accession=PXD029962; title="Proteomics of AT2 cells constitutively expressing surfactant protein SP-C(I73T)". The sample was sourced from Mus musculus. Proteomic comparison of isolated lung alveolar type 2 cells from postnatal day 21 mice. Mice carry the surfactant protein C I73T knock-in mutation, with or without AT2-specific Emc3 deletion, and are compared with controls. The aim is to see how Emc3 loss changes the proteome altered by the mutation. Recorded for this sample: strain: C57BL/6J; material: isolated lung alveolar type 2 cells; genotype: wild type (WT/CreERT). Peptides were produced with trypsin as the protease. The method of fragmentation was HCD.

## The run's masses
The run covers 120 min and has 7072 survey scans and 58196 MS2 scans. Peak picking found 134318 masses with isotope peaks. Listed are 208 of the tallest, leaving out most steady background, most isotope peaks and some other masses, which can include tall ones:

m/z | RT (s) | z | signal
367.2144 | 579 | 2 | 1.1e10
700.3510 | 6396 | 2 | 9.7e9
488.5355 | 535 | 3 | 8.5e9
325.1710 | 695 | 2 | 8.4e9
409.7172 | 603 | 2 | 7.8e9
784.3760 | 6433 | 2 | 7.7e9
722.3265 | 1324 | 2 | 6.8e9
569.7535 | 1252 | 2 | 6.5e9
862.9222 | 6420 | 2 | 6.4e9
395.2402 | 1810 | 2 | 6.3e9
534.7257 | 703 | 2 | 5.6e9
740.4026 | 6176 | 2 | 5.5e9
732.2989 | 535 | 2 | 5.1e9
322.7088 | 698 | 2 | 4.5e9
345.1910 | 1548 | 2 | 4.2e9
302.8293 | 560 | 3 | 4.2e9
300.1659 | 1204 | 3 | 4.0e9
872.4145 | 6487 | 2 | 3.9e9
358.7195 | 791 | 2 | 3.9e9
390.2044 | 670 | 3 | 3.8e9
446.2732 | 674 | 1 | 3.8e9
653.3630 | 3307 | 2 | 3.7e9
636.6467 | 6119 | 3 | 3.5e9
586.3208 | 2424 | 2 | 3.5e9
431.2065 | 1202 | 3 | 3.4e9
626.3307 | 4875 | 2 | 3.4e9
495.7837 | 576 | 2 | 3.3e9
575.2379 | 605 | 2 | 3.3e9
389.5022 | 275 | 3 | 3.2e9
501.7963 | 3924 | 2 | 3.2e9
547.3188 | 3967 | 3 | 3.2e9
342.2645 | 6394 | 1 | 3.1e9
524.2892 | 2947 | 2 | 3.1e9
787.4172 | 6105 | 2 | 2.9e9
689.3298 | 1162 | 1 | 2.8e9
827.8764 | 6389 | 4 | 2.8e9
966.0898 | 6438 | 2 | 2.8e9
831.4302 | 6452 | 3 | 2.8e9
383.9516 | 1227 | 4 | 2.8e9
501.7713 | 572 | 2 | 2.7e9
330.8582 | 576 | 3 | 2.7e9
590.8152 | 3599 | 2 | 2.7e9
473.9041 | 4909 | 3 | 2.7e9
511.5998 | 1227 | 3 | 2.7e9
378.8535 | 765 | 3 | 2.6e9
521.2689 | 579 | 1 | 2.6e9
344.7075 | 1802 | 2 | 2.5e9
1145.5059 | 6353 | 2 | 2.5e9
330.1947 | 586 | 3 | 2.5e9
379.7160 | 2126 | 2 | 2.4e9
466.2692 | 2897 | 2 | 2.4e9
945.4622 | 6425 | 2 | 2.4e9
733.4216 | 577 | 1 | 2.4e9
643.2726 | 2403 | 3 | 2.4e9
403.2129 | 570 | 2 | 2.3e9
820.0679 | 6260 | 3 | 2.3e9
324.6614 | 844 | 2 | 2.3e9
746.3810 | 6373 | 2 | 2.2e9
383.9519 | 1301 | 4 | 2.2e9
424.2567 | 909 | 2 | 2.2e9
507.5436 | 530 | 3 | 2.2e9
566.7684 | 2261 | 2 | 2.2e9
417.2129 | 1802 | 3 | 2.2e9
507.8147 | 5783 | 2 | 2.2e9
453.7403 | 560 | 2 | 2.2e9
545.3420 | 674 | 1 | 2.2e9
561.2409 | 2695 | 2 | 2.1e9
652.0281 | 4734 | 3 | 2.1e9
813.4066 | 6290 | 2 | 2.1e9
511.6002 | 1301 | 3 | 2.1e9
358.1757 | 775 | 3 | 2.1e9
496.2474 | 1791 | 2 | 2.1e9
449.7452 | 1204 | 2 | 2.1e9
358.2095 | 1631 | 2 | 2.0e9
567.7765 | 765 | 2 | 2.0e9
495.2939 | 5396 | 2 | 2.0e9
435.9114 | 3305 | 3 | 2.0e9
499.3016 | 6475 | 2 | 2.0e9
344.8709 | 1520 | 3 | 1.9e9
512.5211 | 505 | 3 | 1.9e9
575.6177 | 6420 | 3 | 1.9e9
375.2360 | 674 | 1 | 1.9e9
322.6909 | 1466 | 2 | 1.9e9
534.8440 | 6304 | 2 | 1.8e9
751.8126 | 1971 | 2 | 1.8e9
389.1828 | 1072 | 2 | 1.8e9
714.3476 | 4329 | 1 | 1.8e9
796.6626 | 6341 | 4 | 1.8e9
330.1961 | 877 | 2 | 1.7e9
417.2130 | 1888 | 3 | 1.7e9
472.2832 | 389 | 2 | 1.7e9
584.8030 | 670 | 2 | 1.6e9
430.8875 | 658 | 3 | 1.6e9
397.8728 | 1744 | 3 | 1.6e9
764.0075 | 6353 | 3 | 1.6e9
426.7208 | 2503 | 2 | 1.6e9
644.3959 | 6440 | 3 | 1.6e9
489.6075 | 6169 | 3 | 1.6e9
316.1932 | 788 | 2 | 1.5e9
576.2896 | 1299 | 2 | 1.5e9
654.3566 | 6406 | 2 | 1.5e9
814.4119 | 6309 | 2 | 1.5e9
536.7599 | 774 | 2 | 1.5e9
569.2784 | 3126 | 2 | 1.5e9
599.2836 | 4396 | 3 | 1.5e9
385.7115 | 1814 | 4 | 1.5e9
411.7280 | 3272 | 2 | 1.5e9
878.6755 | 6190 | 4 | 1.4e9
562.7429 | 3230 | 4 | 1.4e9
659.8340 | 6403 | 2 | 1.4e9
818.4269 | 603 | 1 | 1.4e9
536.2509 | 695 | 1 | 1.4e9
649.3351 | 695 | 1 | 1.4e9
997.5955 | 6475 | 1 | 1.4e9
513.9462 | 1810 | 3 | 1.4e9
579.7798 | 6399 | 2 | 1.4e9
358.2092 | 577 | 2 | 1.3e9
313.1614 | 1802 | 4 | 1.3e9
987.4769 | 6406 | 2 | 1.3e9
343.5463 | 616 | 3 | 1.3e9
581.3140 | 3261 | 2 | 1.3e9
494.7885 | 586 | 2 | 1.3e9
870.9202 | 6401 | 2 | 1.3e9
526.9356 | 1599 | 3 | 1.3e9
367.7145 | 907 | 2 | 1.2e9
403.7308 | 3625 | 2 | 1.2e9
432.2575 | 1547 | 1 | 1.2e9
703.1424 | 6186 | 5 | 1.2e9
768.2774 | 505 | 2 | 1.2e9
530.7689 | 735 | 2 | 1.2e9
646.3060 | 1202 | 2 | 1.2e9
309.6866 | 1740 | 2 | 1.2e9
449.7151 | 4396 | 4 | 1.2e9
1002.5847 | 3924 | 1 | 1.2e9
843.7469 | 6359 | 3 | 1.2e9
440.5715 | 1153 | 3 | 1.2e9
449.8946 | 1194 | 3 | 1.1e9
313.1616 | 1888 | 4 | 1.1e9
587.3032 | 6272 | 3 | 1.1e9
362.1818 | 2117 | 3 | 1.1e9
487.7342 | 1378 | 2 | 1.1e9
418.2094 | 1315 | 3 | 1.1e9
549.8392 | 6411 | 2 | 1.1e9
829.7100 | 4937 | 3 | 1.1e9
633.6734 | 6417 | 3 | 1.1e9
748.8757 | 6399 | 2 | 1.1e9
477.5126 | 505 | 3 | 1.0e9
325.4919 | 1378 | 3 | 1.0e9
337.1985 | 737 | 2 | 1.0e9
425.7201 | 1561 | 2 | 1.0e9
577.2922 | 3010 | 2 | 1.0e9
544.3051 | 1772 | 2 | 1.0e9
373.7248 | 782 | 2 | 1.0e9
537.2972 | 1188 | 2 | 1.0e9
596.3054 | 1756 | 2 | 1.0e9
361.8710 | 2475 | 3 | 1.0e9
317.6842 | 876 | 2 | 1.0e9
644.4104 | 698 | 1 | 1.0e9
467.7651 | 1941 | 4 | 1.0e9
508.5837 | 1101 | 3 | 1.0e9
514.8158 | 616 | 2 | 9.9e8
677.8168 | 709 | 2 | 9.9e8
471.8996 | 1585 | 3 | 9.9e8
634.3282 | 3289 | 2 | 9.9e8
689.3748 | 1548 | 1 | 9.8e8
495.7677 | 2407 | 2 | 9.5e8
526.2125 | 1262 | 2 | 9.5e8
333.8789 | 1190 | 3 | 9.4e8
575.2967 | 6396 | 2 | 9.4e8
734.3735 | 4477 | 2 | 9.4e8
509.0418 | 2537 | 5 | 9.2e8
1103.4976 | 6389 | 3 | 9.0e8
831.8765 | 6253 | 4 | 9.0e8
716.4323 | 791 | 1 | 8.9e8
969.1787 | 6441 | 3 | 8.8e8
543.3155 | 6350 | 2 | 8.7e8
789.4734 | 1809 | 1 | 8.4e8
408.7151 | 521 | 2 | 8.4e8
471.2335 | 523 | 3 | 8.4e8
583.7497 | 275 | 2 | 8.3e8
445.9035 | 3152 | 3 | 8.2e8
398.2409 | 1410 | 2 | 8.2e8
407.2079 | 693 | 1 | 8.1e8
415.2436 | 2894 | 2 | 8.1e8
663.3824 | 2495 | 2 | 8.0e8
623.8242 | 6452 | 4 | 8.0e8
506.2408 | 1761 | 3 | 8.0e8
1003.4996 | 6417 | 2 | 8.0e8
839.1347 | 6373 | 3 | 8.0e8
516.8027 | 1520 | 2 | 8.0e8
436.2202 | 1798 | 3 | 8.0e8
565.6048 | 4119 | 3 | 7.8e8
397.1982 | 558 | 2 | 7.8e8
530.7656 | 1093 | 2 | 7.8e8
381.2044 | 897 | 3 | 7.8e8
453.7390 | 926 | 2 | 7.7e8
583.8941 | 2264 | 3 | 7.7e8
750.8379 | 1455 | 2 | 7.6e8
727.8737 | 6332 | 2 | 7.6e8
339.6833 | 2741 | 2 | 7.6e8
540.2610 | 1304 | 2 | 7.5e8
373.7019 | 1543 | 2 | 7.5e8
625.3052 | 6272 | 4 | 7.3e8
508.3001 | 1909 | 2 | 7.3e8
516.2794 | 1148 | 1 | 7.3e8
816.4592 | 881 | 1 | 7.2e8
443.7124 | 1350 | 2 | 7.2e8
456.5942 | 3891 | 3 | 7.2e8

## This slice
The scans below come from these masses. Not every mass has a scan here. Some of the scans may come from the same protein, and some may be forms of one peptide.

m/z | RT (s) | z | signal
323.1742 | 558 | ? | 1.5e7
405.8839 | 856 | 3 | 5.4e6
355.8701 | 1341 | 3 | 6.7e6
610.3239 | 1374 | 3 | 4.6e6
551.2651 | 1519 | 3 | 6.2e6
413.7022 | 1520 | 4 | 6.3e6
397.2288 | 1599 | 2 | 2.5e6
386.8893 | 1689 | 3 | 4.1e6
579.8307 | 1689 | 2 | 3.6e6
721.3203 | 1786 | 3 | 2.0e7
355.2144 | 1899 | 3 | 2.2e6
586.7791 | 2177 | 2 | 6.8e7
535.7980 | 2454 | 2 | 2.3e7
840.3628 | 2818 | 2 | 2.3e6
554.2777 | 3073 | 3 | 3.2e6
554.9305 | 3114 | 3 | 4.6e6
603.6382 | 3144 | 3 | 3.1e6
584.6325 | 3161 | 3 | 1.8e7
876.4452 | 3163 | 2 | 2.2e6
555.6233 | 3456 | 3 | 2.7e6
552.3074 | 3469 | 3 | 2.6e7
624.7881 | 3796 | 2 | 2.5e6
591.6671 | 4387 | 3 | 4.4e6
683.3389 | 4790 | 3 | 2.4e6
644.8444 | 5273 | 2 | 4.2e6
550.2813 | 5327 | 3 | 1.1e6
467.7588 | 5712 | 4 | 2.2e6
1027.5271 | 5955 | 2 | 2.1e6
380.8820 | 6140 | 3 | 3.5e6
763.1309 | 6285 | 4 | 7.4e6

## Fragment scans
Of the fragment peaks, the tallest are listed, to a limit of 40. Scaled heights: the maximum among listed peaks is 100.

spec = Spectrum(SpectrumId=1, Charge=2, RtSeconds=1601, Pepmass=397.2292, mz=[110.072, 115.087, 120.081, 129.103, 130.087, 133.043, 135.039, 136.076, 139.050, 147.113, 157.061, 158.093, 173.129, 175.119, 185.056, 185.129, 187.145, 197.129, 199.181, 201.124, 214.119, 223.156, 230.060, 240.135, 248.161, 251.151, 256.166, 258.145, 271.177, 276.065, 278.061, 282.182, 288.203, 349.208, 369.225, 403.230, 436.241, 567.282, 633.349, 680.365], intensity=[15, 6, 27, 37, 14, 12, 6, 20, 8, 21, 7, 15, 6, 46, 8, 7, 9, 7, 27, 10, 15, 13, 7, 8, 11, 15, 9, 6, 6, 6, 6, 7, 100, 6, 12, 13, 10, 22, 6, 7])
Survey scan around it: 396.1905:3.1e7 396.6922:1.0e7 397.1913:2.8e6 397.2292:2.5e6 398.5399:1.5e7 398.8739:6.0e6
Suggested sequence: LLMSTTK - 99%
Peak identities: [(129.103, "y1-H2O"), (199.181, "a2"), (567.282, "y5"), (147.113, "y1"), (130.087, "y1-NH3"), (248.161, "y2"), (436.241, "y4"), (680.365, "y6"), (349.208, "y3")]

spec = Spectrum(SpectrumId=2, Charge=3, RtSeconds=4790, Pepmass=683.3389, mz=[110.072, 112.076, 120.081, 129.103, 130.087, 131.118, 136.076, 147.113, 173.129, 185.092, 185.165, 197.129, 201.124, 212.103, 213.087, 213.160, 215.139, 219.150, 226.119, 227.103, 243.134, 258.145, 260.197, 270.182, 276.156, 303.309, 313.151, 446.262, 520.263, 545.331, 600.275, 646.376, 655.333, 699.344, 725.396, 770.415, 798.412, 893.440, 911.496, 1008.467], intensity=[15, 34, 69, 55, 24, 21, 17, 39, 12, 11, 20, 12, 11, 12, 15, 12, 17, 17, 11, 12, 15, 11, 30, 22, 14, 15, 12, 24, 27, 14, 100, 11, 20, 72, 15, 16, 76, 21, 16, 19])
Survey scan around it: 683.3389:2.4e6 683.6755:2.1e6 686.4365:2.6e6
Suggested sequence: DRNVDVVLEDSC(cam)TVGEIK - 99%
Peak identities: [(600.275, "b5"), (798.412, "b7"), (699.344, "b6"), (129.103, "y1-H2O"), (147.113, "y1"), (260.197, "y2"), (446.262, "y4"), (130.087, "y1-NH3"), (893.440, "y8"), (185.165, "internal-VL-CO"), (1008.467, "y9"), (215.139, "internal-LE-CO"), (911.496, "b8"), (770.415, "a7"), (243.134, "internal-LE"), (545.331, "y5"), (173.129, "internal-TV-CO"), (213.160, "internal-VL"), (201.124, "internal-TV"), (646.376, "y6"), (258.145, "internal-TVG")]

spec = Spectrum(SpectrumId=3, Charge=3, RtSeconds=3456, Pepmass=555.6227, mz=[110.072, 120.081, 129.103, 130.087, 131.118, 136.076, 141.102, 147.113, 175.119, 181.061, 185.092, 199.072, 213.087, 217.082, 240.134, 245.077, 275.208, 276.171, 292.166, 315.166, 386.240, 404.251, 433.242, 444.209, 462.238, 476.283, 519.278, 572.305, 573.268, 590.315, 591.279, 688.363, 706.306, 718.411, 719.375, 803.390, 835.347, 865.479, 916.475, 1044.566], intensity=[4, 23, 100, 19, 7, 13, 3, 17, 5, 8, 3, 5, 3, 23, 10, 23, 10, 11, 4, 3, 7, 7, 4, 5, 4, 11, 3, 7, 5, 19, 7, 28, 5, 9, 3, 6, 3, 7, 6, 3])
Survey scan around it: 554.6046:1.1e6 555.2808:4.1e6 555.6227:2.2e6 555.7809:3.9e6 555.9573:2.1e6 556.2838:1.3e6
Suggested sequence: LQDTYKLDPDTISR - 90%
Peak identities: [(688.363, "y6"), (136.076, "immonium Y"), (476.283, "y4"), (916.475, "y8"), (803.390, "y7"), (175.119, "y1"), (1044.566, "y9")]

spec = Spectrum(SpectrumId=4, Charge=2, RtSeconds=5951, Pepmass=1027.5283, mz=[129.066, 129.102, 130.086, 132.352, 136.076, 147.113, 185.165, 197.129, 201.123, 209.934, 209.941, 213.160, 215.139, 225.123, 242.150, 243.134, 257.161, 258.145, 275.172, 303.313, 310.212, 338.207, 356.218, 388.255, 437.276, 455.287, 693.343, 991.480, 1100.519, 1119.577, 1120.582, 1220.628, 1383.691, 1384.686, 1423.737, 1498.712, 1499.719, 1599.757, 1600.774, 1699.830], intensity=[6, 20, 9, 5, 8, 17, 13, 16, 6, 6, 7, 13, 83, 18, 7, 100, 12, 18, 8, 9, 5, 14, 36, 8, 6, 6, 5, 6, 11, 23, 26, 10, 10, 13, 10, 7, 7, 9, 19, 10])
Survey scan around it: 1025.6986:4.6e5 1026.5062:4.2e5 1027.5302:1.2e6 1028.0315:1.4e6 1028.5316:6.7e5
Suggested sequence: EIIVTDYTPQNLQELQK with a sodium ion in place of a proton (+21.982 Da) (unlocalised) - 90%
Peak identities: [(243.134, "b2"), (215.139, "a2"), (356.218, "b3"), (1120.582, "y9 iso1"), (1119.577, "y9"), (129.102, "y1-H2O"), (258.145, "y2-NH3"), (225.123, "b2-H2O"), (147.113, "y1"), (338.207, "b3-H2O"), (185.165, "internal-IV-CO"), (1384.686, "y11 iso1"), (213.160, "internal-IV"), (257.161, "y2-H2O"), (1383.691, "y11"), (1220.628, "y10"), (130.086, "y1-NH3"), (1599.757, "y13"), (388.255, "y3"), (136.076, "immonium Y"), (275.172, "y2"), (1499.719, "y12 iso1"), (242.150, "internal-LQ"), (1498.712, "y12"), (455.287, "b4"), (437.276, "b4-H2O"), (201.123, "internal-VT")]

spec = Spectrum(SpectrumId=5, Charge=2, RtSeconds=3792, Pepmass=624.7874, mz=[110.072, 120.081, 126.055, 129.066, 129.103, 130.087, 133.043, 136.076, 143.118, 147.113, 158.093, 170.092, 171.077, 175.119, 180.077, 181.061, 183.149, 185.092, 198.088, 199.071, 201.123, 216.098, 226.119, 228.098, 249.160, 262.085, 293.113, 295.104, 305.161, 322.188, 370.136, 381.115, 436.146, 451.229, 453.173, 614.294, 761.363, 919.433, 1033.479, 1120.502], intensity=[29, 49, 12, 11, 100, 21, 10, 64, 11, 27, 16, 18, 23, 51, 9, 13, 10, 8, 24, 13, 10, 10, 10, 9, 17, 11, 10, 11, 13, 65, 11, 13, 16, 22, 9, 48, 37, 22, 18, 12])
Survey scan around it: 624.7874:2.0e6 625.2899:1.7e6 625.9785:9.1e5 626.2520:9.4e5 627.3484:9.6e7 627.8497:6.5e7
Suggested sequence: QSNGTFYEFR - 99%
Peak identities: [(322.188, "y2"), (136.076, "immonium Y"), (175.119, "y1"), (120.081, "immonium F"), (614.294, "y4"), (761.363, "y5"), (198.088, "b2-H2O"), (919.433, "y7"), (451.229, "y3"), (1033.479, "y8"), (158.093, "y1-NH3"), (305.161, "y2-NH3"), (199.071, "b2-NH3"), (1120.502, "y9"), (370.136, "b4-NH3"), (216.098, "b2"), (293.113, "internal-YE")]

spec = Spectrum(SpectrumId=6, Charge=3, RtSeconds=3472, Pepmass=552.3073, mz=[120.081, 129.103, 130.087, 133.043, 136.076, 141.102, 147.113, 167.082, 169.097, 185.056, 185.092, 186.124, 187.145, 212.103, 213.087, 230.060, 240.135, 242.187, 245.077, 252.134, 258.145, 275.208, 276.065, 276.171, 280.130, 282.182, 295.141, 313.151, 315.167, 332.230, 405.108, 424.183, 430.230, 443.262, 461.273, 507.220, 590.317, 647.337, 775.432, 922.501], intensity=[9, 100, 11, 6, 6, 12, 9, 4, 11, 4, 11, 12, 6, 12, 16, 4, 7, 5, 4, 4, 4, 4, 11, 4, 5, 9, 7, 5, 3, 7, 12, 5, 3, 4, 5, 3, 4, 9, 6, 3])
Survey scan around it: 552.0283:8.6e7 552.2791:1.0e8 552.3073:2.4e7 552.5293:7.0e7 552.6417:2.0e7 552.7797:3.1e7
Suggested sequence: SGKPPLQNNEKEGKK selected as M+1 - 80%
Peak identities: [(129.103, "y1-H2O"), (130.087, "y1-NH3"), (147.113, "y1"), (332.230, "y3"), (775.432, "y14-NH3^2+"), (461.273, "y4"), (275.208, "y2"), (443.262, "y4-H2O")]

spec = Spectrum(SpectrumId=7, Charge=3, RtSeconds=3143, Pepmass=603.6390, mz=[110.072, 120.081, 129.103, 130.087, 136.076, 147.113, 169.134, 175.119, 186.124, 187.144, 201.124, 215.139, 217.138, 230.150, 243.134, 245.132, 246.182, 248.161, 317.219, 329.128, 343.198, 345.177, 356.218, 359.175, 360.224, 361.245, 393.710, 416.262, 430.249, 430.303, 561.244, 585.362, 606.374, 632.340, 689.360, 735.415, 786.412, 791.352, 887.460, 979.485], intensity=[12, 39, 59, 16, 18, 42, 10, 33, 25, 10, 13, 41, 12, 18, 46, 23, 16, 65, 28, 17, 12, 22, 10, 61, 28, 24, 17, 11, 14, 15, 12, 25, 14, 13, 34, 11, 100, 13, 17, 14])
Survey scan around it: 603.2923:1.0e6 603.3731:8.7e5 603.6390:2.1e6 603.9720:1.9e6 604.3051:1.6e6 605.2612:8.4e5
Suggested sequence: C(cam)K(cam)SQFTITPGSEQIR - 60% / (cam)-C(cam)KSQFTITPGSEQIR - 15%
Too few site-determining ions to place the modification firmly.
Peak identities under the best match: [(786.412, "y7"), (120.081, "immonium F"), (689.360, "y6"), (175.119, "y1"), (887.460, "y8"), (393.710, "y7^2+"), (329.128, "b2-NH3"), (632.340, "y5"), (791.352, "b6-H2O"), (561.244, "b4"), (416.262, "y3")]

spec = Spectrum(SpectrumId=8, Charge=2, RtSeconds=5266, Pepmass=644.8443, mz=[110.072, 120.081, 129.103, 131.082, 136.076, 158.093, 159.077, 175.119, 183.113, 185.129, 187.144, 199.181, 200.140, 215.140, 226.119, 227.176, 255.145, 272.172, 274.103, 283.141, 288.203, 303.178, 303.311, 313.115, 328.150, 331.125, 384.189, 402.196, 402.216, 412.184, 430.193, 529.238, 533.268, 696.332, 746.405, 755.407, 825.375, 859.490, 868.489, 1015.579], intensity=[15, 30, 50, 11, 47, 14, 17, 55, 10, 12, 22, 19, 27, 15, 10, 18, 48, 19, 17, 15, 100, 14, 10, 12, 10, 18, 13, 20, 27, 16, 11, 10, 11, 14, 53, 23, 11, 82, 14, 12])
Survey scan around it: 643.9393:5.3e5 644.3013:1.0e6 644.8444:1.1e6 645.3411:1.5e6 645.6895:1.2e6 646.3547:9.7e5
Suggested sequence: TGDGVITIEDLR - 99%
Peak identities: [(288.203, "y2"), (859.490, "y7"), (175.119, "y1"), (746.405, "y6"), (187.144, "internal-IT-CO"), (402.196, "a5"), (331.125, "b4"), (274.103, "b3"), (159.077, "b2"), (412.184, "b5-H2O"), (215.140, "internal-IT"), (158.093, "y1-NH3"), (1015.579, "y9"), (313.115, "b4-H2O"), (430.193, "b5"), (131.082, "a2")]

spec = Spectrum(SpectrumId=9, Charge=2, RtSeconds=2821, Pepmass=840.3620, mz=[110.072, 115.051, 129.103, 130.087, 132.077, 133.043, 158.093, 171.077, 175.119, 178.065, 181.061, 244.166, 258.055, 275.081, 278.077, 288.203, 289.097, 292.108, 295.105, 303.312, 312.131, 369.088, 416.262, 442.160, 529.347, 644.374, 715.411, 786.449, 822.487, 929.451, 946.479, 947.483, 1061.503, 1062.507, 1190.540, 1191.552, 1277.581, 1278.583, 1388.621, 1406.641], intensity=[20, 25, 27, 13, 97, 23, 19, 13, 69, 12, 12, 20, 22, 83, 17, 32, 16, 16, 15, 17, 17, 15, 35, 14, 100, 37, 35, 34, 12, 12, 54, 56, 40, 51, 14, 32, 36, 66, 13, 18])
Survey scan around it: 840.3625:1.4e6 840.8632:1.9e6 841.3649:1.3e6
Suggested sequence: NC(cam)QSEDC(cam)AADLQLR - 99%
Peak identities: [(529.347, "y4"), (275.081, "b2"), (175.119, "y1"), (947.483, "y8 iso1"), (946.479, "y8"), (1062.507, "y9 iso1"), (1061.503, "y9"), (644.374, "y5"), (1277.581, "y11"), (416.262, "y3"), (715.411, "y6"), (786.449, "y7"), (288.203, "y2"), (133.043, "immonium C(cam)"), (258.055, "b2-NH3"), (158.093, "y1-NH3"), (289.097, "internal-C(cam)Q"), (1190.540, "y10"), (1388.621, "y12-NH3"), (929.451, "y8-NH3")]

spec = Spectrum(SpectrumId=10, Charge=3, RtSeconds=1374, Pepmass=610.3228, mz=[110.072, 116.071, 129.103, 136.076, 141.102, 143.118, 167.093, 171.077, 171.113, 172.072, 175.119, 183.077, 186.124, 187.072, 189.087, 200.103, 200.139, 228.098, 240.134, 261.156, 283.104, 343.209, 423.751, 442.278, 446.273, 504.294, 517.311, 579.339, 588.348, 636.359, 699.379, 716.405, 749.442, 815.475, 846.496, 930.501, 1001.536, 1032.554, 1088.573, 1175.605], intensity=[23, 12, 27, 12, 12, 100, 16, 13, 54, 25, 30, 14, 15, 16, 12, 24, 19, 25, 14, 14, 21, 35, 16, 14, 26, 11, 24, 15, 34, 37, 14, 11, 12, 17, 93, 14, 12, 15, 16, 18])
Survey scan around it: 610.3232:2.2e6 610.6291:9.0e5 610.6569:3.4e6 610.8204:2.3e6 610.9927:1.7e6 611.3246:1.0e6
Suggested sequence: AVAQGNLSSADVQAAK(cam)NK - 90%
Peak identities: [(143.118, "a2"), (171.113, "b2"), (588.348, "y5"), (129.103, "y1-H2O"), (446.273, "y3"), (517.311, "y4"), (1175.605, "y11"), (815.475, "y7"), (1088.573, "y10"), (699.379, "y6-NH3"), (930.501, "y8"), (261.156, "y2"), (1001.536, "y9"), (716.405, "y6")]

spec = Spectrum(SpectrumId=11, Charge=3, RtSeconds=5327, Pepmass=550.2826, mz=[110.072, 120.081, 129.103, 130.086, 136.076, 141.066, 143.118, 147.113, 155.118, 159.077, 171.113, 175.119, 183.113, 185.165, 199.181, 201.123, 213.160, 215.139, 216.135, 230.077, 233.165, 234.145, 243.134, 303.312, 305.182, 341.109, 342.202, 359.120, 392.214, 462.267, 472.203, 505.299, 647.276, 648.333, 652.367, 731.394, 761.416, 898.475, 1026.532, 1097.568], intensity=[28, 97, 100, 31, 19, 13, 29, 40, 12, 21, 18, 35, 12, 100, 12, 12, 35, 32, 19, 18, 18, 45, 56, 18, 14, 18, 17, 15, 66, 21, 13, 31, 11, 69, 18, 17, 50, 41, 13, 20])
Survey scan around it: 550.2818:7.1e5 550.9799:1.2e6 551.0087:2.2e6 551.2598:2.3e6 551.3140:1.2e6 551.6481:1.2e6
Suggested sequence: AVKEDMMIEDNLLK - 60%
Peak identities: [(129.103, "y1-H2O"), (147.113, "y1"), (130.086, "y1-NH3"), (143.118, "a2"), (171.113, "b2"), (731.394, "y6")]
Probably co-isolated: LVLEVAQHLGESTVR (3+), giving y1 175.119, b2 213.160, y4 462.267, y6 648.333, y7 761.416, y8 898.475, y9 1026.532, y10 1097.568

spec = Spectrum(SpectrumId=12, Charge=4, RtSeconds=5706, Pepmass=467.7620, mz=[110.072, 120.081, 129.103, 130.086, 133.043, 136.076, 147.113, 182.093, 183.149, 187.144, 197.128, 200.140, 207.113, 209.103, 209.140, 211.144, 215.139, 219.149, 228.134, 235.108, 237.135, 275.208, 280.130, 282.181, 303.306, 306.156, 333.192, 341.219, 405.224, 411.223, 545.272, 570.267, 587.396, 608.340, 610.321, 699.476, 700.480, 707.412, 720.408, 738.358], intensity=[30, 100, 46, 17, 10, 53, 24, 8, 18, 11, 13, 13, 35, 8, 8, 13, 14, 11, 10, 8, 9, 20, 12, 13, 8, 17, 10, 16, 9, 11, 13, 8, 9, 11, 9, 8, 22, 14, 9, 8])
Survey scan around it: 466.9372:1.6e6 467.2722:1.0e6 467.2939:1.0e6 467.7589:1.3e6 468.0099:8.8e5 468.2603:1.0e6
Suggested sequence: QAPLAEFVPAHVAFDKK - 90%
Peak identities: [(120.081, "immonium F"), (129.103, "y1-H2O"), (110.072, "immonium H"), (147.113, "y1"), (275.208, "y2"), (130.086, "y1-NH3"), (306.156, "internal-PAH"), (707.412, "y6"), (282.181, "internal-APL"), (280.130, "b3-NH3"), (411.223, "internal-PLAE"), (608.340, "y5"), (405.224, "internal-VPAH"), (610.321, "b6"), (182.093, "b2-H2O")]

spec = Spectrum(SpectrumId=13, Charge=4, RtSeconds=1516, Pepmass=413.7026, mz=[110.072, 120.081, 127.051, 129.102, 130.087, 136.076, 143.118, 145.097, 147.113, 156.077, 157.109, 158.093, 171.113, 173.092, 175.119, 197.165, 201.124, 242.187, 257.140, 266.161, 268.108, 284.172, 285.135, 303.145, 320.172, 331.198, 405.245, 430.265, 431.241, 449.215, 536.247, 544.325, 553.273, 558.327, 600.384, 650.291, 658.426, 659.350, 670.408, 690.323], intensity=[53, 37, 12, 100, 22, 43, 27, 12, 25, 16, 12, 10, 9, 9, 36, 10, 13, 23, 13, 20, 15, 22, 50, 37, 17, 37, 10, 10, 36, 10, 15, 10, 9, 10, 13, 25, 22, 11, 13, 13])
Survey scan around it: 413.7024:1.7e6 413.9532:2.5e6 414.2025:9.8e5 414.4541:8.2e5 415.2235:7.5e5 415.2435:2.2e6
Suggested sequence: YRESNTAGNDIFHK - 99%
Peak identities: [(129.102, "y1-H2O"), (110.072, "immonium H"), (285.135, "internal-FH"), (136.076, "immonium Y"), (120.081, "immonium F"), (303.145, "b2-NH3"), (431.241, "y3"), (650.291, "b5"), (147.113, "y1"), (284.172, "y2"), (130.087, "y1-NH3"), (266.161, "y2-H2O"), (320.172, "b2"), (536.247, "b4"), (257.140, "internal-FH-CO"), (145.097, "internal-TA-CO"), (659.350, "y5"), (544.325, "y4"), (449.215, "b3"), (173.092, "internal-TA")]

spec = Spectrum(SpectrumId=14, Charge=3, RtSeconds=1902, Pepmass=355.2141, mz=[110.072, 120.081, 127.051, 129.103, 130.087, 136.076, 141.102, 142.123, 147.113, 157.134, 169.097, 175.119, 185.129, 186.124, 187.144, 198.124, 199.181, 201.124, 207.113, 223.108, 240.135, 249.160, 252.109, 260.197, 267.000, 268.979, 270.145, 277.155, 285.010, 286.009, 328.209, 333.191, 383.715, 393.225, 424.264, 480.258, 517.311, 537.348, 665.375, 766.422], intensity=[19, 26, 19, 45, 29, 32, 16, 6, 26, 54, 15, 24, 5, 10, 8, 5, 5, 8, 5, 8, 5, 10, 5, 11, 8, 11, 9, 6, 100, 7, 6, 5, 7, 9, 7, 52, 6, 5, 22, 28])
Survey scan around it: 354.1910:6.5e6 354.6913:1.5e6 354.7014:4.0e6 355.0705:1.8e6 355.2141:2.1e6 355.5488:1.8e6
Suggested sequence: AIITK(cam)SFAR - 90%
Peak identities: [(157.134, "a2"), (480.258, "y4"), (766.422, "y6"), (120.081, "immonium F"), (175.119, "y1"), (665.375, "y5"), (393.225, "y3"), (383.715, "y6^2+"), (333.191, "y5^2+"), (185.129, "b2")]

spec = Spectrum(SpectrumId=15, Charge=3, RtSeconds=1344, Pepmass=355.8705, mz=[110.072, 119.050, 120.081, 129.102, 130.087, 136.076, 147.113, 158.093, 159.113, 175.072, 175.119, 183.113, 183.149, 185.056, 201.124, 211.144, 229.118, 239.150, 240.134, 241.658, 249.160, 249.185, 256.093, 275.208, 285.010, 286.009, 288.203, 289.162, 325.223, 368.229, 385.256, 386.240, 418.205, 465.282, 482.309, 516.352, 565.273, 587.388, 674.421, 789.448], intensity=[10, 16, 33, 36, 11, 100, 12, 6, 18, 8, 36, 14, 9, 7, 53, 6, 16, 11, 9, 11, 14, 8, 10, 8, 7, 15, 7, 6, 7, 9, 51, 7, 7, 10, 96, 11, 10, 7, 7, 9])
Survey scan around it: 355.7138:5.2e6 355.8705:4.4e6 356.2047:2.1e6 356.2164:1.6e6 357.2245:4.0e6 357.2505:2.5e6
Suggested sequence: YLDSALQKK - 99%
Peak identities: [(136.076, "immonium Y"), (385.256, "y3-H2O"), (129.102, "y1-H2O"), (249.160, "a2"), (147.113, "y1"), (130.087, "y1-NH3"), (516.352, "y4"), (789.448, "y7"), (275.208, "y2"), (386.240, "y3-NH3"), (587.388, "y5"), (674.421, "y6")]

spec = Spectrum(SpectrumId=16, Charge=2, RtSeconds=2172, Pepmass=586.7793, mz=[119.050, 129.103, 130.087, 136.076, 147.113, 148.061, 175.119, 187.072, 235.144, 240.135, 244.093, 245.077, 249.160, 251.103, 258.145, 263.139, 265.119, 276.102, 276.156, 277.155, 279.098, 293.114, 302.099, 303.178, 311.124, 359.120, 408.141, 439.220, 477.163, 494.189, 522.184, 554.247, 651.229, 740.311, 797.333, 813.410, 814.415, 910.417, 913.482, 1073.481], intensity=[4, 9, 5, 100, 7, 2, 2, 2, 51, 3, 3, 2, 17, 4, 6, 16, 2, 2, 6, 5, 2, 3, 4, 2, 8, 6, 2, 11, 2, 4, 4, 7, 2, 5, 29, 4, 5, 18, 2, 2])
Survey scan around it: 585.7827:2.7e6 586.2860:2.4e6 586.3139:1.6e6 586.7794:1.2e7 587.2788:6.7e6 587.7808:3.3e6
Suggested sequence: VYIGGEDYEK - 99%
Peak identities: [(136.076, "immonium Y"), (235.144, "a2"), (797.333, "y7"), (910.417, "y8"), (249.160, "internal-YI-CO"), (263.139, "b2"), (439.220, "y3"), (129.103, "y1-H2O"), (147.113, "y1"), (554.247, "y4"), (258.145, "y2-H2O"), (359.120, "internal-GGED"), (276.156, "y2"), (130.087, "y1-NH3"), (277.155, "internal-YI"), (740.311, "y6"), (302.099, "internal-GED"), (251.103, "internal-DY-CO"), (293.114, "internal-YE"), (244.093, "internal-GGE"), (245.077, "internal-ED"), (265.119, "internal-YE-CO"), (408.141, "internal-EDY"), (279.098, "internal-DY"), (1073.481, "y9"), (187.072, "internal-GE")]

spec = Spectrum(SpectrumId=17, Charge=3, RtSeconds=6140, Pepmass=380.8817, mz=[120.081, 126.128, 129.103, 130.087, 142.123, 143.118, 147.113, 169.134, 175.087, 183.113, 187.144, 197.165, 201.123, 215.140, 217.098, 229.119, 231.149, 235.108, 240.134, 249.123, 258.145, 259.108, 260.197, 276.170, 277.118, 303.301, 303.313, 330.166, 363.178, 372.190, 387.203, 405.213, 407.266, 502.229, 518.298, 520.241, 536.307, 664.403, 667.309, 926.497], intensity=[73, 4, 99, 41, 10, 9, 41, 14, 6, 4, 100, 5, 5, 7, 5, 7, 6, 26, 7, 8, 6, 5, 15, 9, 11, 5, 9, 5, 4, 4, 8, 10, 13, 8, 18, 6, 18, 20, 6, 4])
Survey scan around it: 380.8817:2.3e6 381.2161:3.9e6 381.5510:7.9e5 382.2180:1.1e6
Suggested sequence: TLDFKEFLK - 99%
Peak identities: [(187.144, "a2"), (129.103, "y1-H2O"), (120.081, "immonium F"), (147.113, "y1"), (130.087, "y1-NH3"), (664.403, "y5"), (518.298, "y4-H2O"), (536.307, "y4"), (260.197, "y2"), (407.266, "y3"), (277.118, "internal-EF"), (405.213, "internal-FKE"), (276.170, "internal-FK"), (387.203, "internal-FKE-H2O"), (249.123, "internal-EF-CO"), (240.134, "internal-KE-H2O"), (229.119, "internal-LD"), (215.140, "b2"), (258.145, "internal-KE"), (520.241, "internal-DFKE"), (201.123, "internal-LD-CO"), (259.108, "internal-EF-H2O"), (330.166, "b3"), (926.497, "y7")]

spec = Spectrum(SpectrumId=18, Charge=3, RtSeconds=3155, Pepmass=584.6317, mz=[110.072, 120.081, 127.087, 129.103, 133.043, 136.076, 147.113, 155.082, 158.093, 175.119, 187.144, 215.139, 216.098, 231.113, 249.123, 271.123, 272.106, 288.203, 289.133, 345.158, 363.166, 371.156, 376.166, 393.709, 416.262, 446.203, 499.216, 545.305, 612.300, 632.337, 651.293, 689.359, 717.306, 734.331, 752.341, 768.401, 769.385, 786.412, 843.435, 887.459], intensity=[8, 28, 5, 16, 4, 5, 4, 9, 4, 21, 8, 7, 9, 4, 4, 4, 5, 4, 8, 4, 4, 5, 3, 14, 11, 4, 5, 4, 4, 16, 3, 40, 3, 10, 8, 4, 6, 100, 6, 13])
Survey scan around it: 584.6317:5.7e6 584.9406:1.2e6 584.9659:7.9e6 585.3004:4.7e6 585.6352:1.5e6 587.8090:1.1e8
Suggested sequence: C(cam)KSQFTITPGSEQIR - 99%
Peak identities: [(786.412, "y7"), (689.359, "y6"), (120.081, "immonium F"), (175.119, "y1"), (632.337, "y5"), (393.709, "y7^2+"), (887.459, "y8"), (416.262, "y3"), (734.331, "b6-H2O"), (155.082, "internal-PG"), (216.098, "internal-SQ"), (289.133, "b2"), (752.341, "b6"), (187.144, "internal-TI-CO"), (215.139, "internal-TI"), (769.385, "y7-NH3"), (499.216, "internal-PGSEQ"), (127.087, "internal-PG-CO"), (272.106, "b2-NH3"), (371.156, "internal-PGSE"), (158.093, "y1-NH3"), (133.043, "a1"), (612.300, "internal-PGSEQI"), (768.401, "y7-H2O"), (249.123, "internal-FT"), (363.166, "internal-SQF"), (288.203, "y2"), (271.123, "b2-H2O"), (545.305, "y4"), (231.113, "internal-FT-H2O"), (345.158, "internal-SQF-H2O"), (376.166, "b3"), (651.293, "b5")]

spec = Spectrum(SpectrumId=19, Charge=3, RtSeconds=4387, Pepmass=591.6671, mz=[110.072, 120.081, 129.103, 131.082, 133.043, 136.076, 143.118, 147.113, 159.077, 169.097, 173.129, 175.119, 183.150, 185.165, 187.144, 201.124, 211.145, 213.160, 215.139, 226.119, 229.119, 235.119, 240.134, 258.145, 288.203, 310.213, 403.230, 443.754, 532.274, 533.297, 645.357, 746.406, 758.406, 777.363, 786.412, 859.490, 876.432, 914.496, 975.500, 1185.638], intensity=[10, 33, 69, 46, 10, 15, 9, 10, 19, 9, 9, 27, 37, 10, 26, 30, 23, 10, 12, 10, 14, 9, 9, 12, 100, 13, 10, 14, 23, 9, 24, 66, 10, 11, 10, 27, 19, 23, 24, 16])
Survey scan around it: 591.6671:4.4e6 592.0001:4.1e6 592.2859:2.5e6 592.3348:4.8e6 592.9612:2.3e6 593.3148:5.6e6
Relative to scan 8, the neutral mass is about 484.31 Da heavier. The peaks in common include scan 8's y1, y2, y6 and y7. Moved by the same mass: scan 8's b3 to 758.406 (b7 here), b5 to 914.496 (b9 here).
Suggested sequence: KLDKTGDGVITIEDLR - 99%
Peak identities: [(288.203, "y2"), (746.406, "y6"), (859.490, "y7"), (175.119, "y1"), (645.357, "y5"), (532.274, "y4"), (914.496, "b9"), (758.406, "b7"), (403.230, "y3")]

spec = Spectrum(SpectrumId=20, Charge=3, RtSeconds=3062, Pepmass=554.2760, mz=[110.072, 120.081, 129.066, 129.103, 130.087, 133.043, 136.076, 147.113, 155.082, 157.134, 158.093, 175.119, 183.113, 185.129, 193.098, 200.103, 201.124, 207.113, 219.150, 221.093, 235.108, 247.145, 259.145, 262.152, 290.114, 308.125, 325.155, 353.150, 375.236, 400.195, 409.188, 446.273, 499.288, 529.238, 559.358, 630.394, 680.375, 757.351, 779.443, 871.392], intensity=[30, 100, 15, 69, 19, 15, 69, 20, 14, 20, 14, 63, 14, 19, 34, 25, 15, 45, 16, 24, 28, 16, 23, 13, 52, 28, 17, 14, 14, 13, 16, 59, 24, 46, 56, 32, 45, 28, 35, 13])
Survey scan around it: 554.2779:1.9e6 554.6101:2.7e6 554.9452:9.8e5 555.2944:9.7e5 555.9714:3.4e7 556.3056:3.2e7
Suggested sequence: RDQEIDNC(cam)ALALSR - 99%
Peak identities: [(175.119, "y1"), (446.273, "y4"), (559.358, "y5"), (529.238, "b4"), (630.394, "y6"), (757.351, "b6"), (133.043, "immonium C(cam)"), (158.093, "y1-NH3"), (375.236, "y3"), (400.195, "b3"), (262.152, "y2"), (871.392, "b7")]

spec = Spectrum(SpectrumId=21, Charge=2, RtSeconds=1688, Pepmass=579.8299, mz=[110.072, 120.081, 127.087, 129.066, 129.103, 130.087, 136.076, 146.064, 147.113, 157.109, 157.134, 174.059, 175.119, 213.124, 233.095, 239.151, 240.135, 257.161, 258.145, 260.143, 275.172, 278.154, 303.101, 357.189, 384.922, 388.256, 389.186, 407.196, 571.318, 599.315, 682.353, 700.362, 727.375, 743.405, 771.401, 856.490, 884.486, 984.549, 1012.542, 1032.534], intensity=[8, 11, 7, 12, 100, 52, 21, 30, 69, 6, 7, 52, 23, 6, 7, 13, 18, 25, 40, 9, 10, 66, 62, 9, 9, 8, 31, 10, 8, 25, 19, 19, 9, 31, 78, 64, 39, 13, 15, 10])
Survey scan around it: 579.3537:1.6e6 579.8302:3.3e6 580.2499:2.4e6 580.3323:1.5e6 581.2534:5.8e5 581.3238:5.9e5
Suggested sequence: RAELETALQK - 99%
Peak identities: [(129.103, "y1-H2O"), (771.401, "b7"), (147.113, "y1"), (856.490, "a8"), (130.087, "y1-NH3"), (258.145, "y2-NH3"), (884.486, "b8"), (743.405, "a7"), (599.315, "b5"), (257.161, "y2-H2O"), (700.362, "b6"), (682.353, "b6-H2O"), (1012.542, "b9"), (984.549, "a9"), (275.172, "y2"), (357.189, "b3"), (571.318, "precursor-NH3^2+"), (388.256, "y3")]

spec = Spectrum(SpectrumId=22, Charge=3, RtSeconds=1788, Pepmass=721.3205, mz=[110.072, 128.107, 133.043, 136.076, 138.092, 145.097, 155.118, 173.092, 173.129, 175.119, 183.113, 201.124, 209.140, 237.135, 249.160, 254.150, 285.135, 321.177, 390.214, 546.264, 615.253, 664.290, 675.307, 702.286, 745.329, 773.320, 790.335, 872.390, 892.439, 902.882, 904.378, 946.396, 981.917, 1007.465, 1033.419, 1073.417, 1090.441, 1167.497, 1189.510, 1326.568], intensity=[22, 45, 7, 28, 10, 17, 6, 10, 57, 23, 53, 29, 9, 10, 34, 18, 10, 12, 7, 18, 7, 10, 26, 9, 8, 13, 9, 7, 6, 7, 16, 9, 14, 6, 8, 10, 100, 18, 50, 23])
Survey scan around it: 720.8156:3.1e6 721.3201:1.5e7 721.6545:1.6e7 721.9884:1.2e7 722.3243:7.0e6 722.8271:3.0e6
Suggested sequence: VTASSENFHVGENDENQER - 99%
Peak identities: [(1090.441, "y9"), (173.129, "a2"), (183.113, "b2-H2O"), (1189.510, "y10"), (201.124, "b2"), (675.307, "y5"), (1326.568, "y11"), (175.119, "y1"), (110.072, "immonium H"), (254.150, "b3-H2O"), (546.264, "y4"), (145.097, "internal-TA-CO"), (904.378, "y7"), (1073.417, "y9-NH3"), (173.092, "internal-TA"), (237.135, "internal-HV"), (285.135, "internal-FH"), (209.140, "internal-HV-CO"), (790.335, "y6"), (1033.419, "y8")]

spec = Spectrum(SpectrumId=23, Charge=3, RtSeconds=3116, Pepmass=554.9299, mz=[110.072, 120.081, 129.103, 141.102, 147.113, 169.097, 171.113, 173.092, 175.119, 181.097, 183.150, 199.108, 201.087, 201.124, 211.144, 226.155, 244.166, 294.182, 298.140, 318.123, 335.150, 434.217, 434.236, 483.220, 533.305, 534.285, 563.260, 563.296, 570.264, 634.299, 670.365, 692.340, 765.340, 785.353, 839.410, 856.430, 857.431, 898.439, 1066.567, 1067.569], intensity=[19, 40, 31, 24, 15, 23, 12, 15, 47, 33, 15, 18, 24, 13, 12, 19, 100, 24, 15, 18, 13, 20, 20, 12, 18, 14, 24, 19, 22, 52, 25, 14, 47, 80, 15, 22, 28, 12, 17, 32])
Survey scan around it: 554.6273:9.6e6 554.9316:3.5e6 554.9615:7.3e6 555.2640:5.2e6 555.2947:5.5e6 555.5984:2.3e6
Suggested sequence: SQSRPNDIMAEVC(cam)R - 99%
Peak identities: [(785.353, "b7"), (634.299, "y5"), (175.119, "y1"), (765.340, "y6"), (563.260, "y4"), (434.217, "y3"), (318.123, "y2-NH3"), (335.150, "y2"), (898.439, "b8")]
Probably co-isolated: IPAEANPLADHVSATR (3+), giving b2 211.144, y4 434.236, y5 533.305, y6 670.365, y8 856.430, y10 1066.567

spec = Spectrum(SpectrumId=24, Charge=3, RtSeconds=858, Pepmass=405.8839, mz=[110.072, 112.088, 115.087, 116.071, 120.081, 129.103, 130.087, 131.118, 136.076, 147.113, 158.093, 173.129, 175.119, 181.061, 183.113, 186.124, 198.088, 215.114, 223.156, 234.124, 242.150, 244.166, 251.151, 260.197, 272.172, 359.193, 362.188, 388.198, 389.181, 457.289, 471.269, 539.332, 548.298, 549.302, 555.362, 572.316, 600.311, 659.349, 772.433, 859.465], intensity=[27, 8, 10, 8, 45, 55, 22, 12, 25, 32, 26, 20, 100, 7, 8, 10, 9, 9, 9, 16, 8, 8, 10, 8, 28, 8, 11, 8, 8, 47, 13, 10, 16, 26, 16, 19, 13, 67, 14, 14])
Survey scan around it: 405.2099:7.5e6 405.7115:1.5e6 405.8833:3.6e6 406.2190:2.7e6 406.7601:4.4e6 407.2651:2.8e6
Suggested sequence: IQDSLSDK(cam)PR - 75%
Peak identities: [(175.119, "y1"), (659.349, "y5"), (457.289, "y3"), (272.172, "y2"), (158.093, "y1-NH3"), (572.316, "y4"), (772.433, "y6"), (859.465, "y7"), (242.150, "b2"), (112.088, "immonium R-NH3")]

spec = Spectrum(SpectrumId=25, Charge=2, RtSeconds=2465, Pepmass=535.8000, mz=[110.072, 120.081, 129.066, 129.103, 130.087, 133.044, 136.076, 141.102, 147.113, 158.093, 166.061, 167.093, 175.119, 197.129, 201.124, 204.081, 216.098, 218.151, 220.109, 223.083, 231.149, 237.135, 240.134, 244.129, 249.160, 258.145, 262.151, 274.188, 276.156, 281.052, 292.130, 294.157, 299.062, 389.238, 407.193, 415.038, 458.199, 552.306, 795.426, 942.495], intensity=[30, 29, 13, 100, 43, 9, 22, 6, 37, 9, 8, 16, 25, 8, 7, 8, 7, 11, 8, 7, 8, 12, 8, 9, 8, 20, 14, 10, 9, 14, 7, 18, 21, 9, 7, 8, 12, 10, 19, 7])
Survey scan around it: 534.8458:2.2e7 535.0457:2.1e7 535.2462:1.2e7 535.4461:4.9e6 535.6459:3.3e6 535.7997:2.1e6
Suggested sequence: KFSGVYLEK - 99%
Peak identities: [(129.103, "y1-H2O"), (130.087, "y1-NH3"), (147.113, "y1"), (120.081, "immonium F"), (136.076, "immonium Y"), (258.145, "y2-H2O"), (552.306, "y4"), (389.238, "y3"), (276.156, "y2"), (244.129, "internal-SGV"), (942.495, "y8"), (292.130, "internal-FSG"), (407.193, "internal-SGVY")]

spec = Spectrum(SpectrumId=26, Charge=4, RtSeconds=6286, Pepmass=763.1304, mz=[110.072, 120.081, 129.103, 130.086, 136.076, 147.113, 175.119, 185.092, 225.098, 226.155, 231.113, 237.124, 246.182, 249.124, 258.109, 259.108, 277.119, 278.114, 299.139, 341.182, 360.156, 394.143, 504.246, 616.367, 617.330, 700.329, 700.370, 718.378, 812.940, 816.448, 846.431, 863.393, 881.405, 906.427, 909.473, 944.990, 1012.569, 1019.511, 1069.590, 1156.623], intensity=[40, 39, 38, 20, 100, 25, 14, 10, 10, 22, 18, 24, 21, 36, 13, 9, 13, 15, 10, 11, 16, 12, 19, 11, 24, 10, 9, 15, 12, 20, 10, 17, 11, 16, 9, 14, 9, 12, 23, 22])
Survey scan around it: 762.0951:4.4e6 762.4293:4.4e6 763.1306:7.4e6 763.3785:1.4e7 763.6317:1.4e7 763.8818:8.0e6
Suggested sequence: EFTPKDYLTTYYSFHSGPVAEQEIVK - 90%
Peak identities: [(136.076, "immonium Y"), (110.072, "immonium H"), (120.081, "immonium F"), (129.103, "y1-H2O"), (249.124, "a2"), (147.113, "y1"), (617.330, "internal-PKDYL"), (1069.590, "y10"), (226.155, "internal-PK"), (1156.623, "y11"), (246.182, "y2"), (130.086, "y1-NH3"), (816.448, "y7"), (504.246, "internal-PKDY"), (863.393, "b7-H2O"), (360.156, "b3-H2O"), (718.378, "internal-PKDYLT"), (258.109, "internal-EQ"), (277.119, "b2"), (881.405, "b7"), (341.182, "internal-PKD"), (616.367, "y5"), (225.098, "internal-HS"), (700.329, "b6-H2O"), (1012.569, "y9"), (259.108, "b2-H2O")]

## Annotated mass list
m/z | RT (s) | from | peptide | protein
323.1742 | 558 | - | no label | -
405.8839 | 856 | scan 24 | IQDSLSDK(cam)PR (uncertain) | Pon3, if the peptide is right
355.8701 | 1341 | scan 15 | YLDSALQKK | Clic3
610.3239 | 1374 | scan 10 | AVAQGNLSSADVQAAK(cam)NK | Uqcrc2
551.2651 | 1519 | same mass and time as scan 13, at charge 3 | YRESNTAGNDIFHK | Clic3
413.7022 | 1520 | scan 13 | YRESNTAGNDIFHK | Clic3
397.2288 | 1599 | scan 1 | LLMSTTK | Exosc5
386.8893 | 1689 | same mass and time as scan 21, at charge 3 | RAELETALQK | Krt4 (or a close relative), a contaminant
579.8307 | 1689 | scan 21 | RAELETALQK | Krt4 (or a close relative), a contaminant
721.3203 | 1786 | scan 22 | VTASSENFHVGENDENQER | Slc6a14
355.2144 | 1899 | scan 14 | AIITK(cam)SFAR | Aco2
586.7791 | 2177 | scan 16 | VYIGGEDYEK | Inmt
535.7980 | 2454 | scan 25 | KFSGVYLEK | Inmt
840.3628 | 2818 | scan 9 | NC(cam)QSEDC(cam)AADLQLR | Itga9
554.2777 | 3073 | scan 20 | RDQEIDNC(cam)ALALSR | Ccdc39
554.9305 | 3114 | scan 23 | SQSRPNDIMAEVC(cam)R | Prkaa1
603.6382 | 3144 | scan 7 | C(cam)K(cam)SQFTITPGSEQIR (uncertain) | Aco2, if the peptide is right
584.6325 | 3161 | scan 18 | C(cam)KSQFTITPGSEQIR | Aco2
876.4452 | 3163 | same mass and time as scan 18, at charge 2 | C(cam)KSQFTITPGSEQIR | Aco2
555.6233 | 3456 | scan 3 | LQDTYKLDPDTISR | P4ha2
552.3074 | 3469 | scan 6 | SGKPPLQNNEKEGKK selected as M+1 (uncertain) | Abcd3, if the peptide is right
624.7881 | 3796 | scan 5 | QSNGTFYEFR | Nipsnap3b
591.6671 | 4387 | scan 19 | KLDKTGDGVITIEDLR | Capsl
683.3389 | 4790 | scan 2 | DRNVDVVLEDSC(cam)TVGEIK | Faf1
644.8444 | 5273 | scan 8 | TGDGVITIEDLR | Capsl
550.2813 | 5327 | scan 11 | AVKEDMMIEDNLLK (uncertain) | Ccdc39, if the peptide is right
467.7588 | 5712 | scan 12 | QAPLAEFVPAHVAFDKK | Efhc1
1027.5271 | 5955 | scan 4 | EIIVTDYTPQNLQELQK and a sodium ion in place of a proton (+21.982 Da), position not fixed by the fragments | Inmt
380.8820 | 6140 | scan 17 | TLDFKEFLK | Capsl
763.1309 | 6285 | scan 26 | EFTPKDYLTTYYSFHSGPVAEQEIVK | Inmt

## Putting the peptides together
- Scans 4, 16, 25 and 26: 4 peptides of Indolethylamine N-methyltransferase (Inmt, P40936). These scans cover residues 5-40, 81-97 and 211-219 of its 264 residues.
- Scans 8, 17 and 19: 3 peptides of Calcyphosin-like protein (Capsl, Q6P8Y1). These scans cover residues 58-66 and 122-137 of its 208 residues.
- Scans 13 and 15: 2 peptides of Chloride intracellular channel protein 3 (Clic3, Q9D7P7). These scans cover residues 99-112 and 206-214 of its 237 residues.
- Scans 14 and 18: 2 peptides of Aconitate hydratase, mitochondrial (Aco2, Q99KI0). These scans cover residues 410-424 and 685-693 of its 780 residues. Scan 7 may belong here too.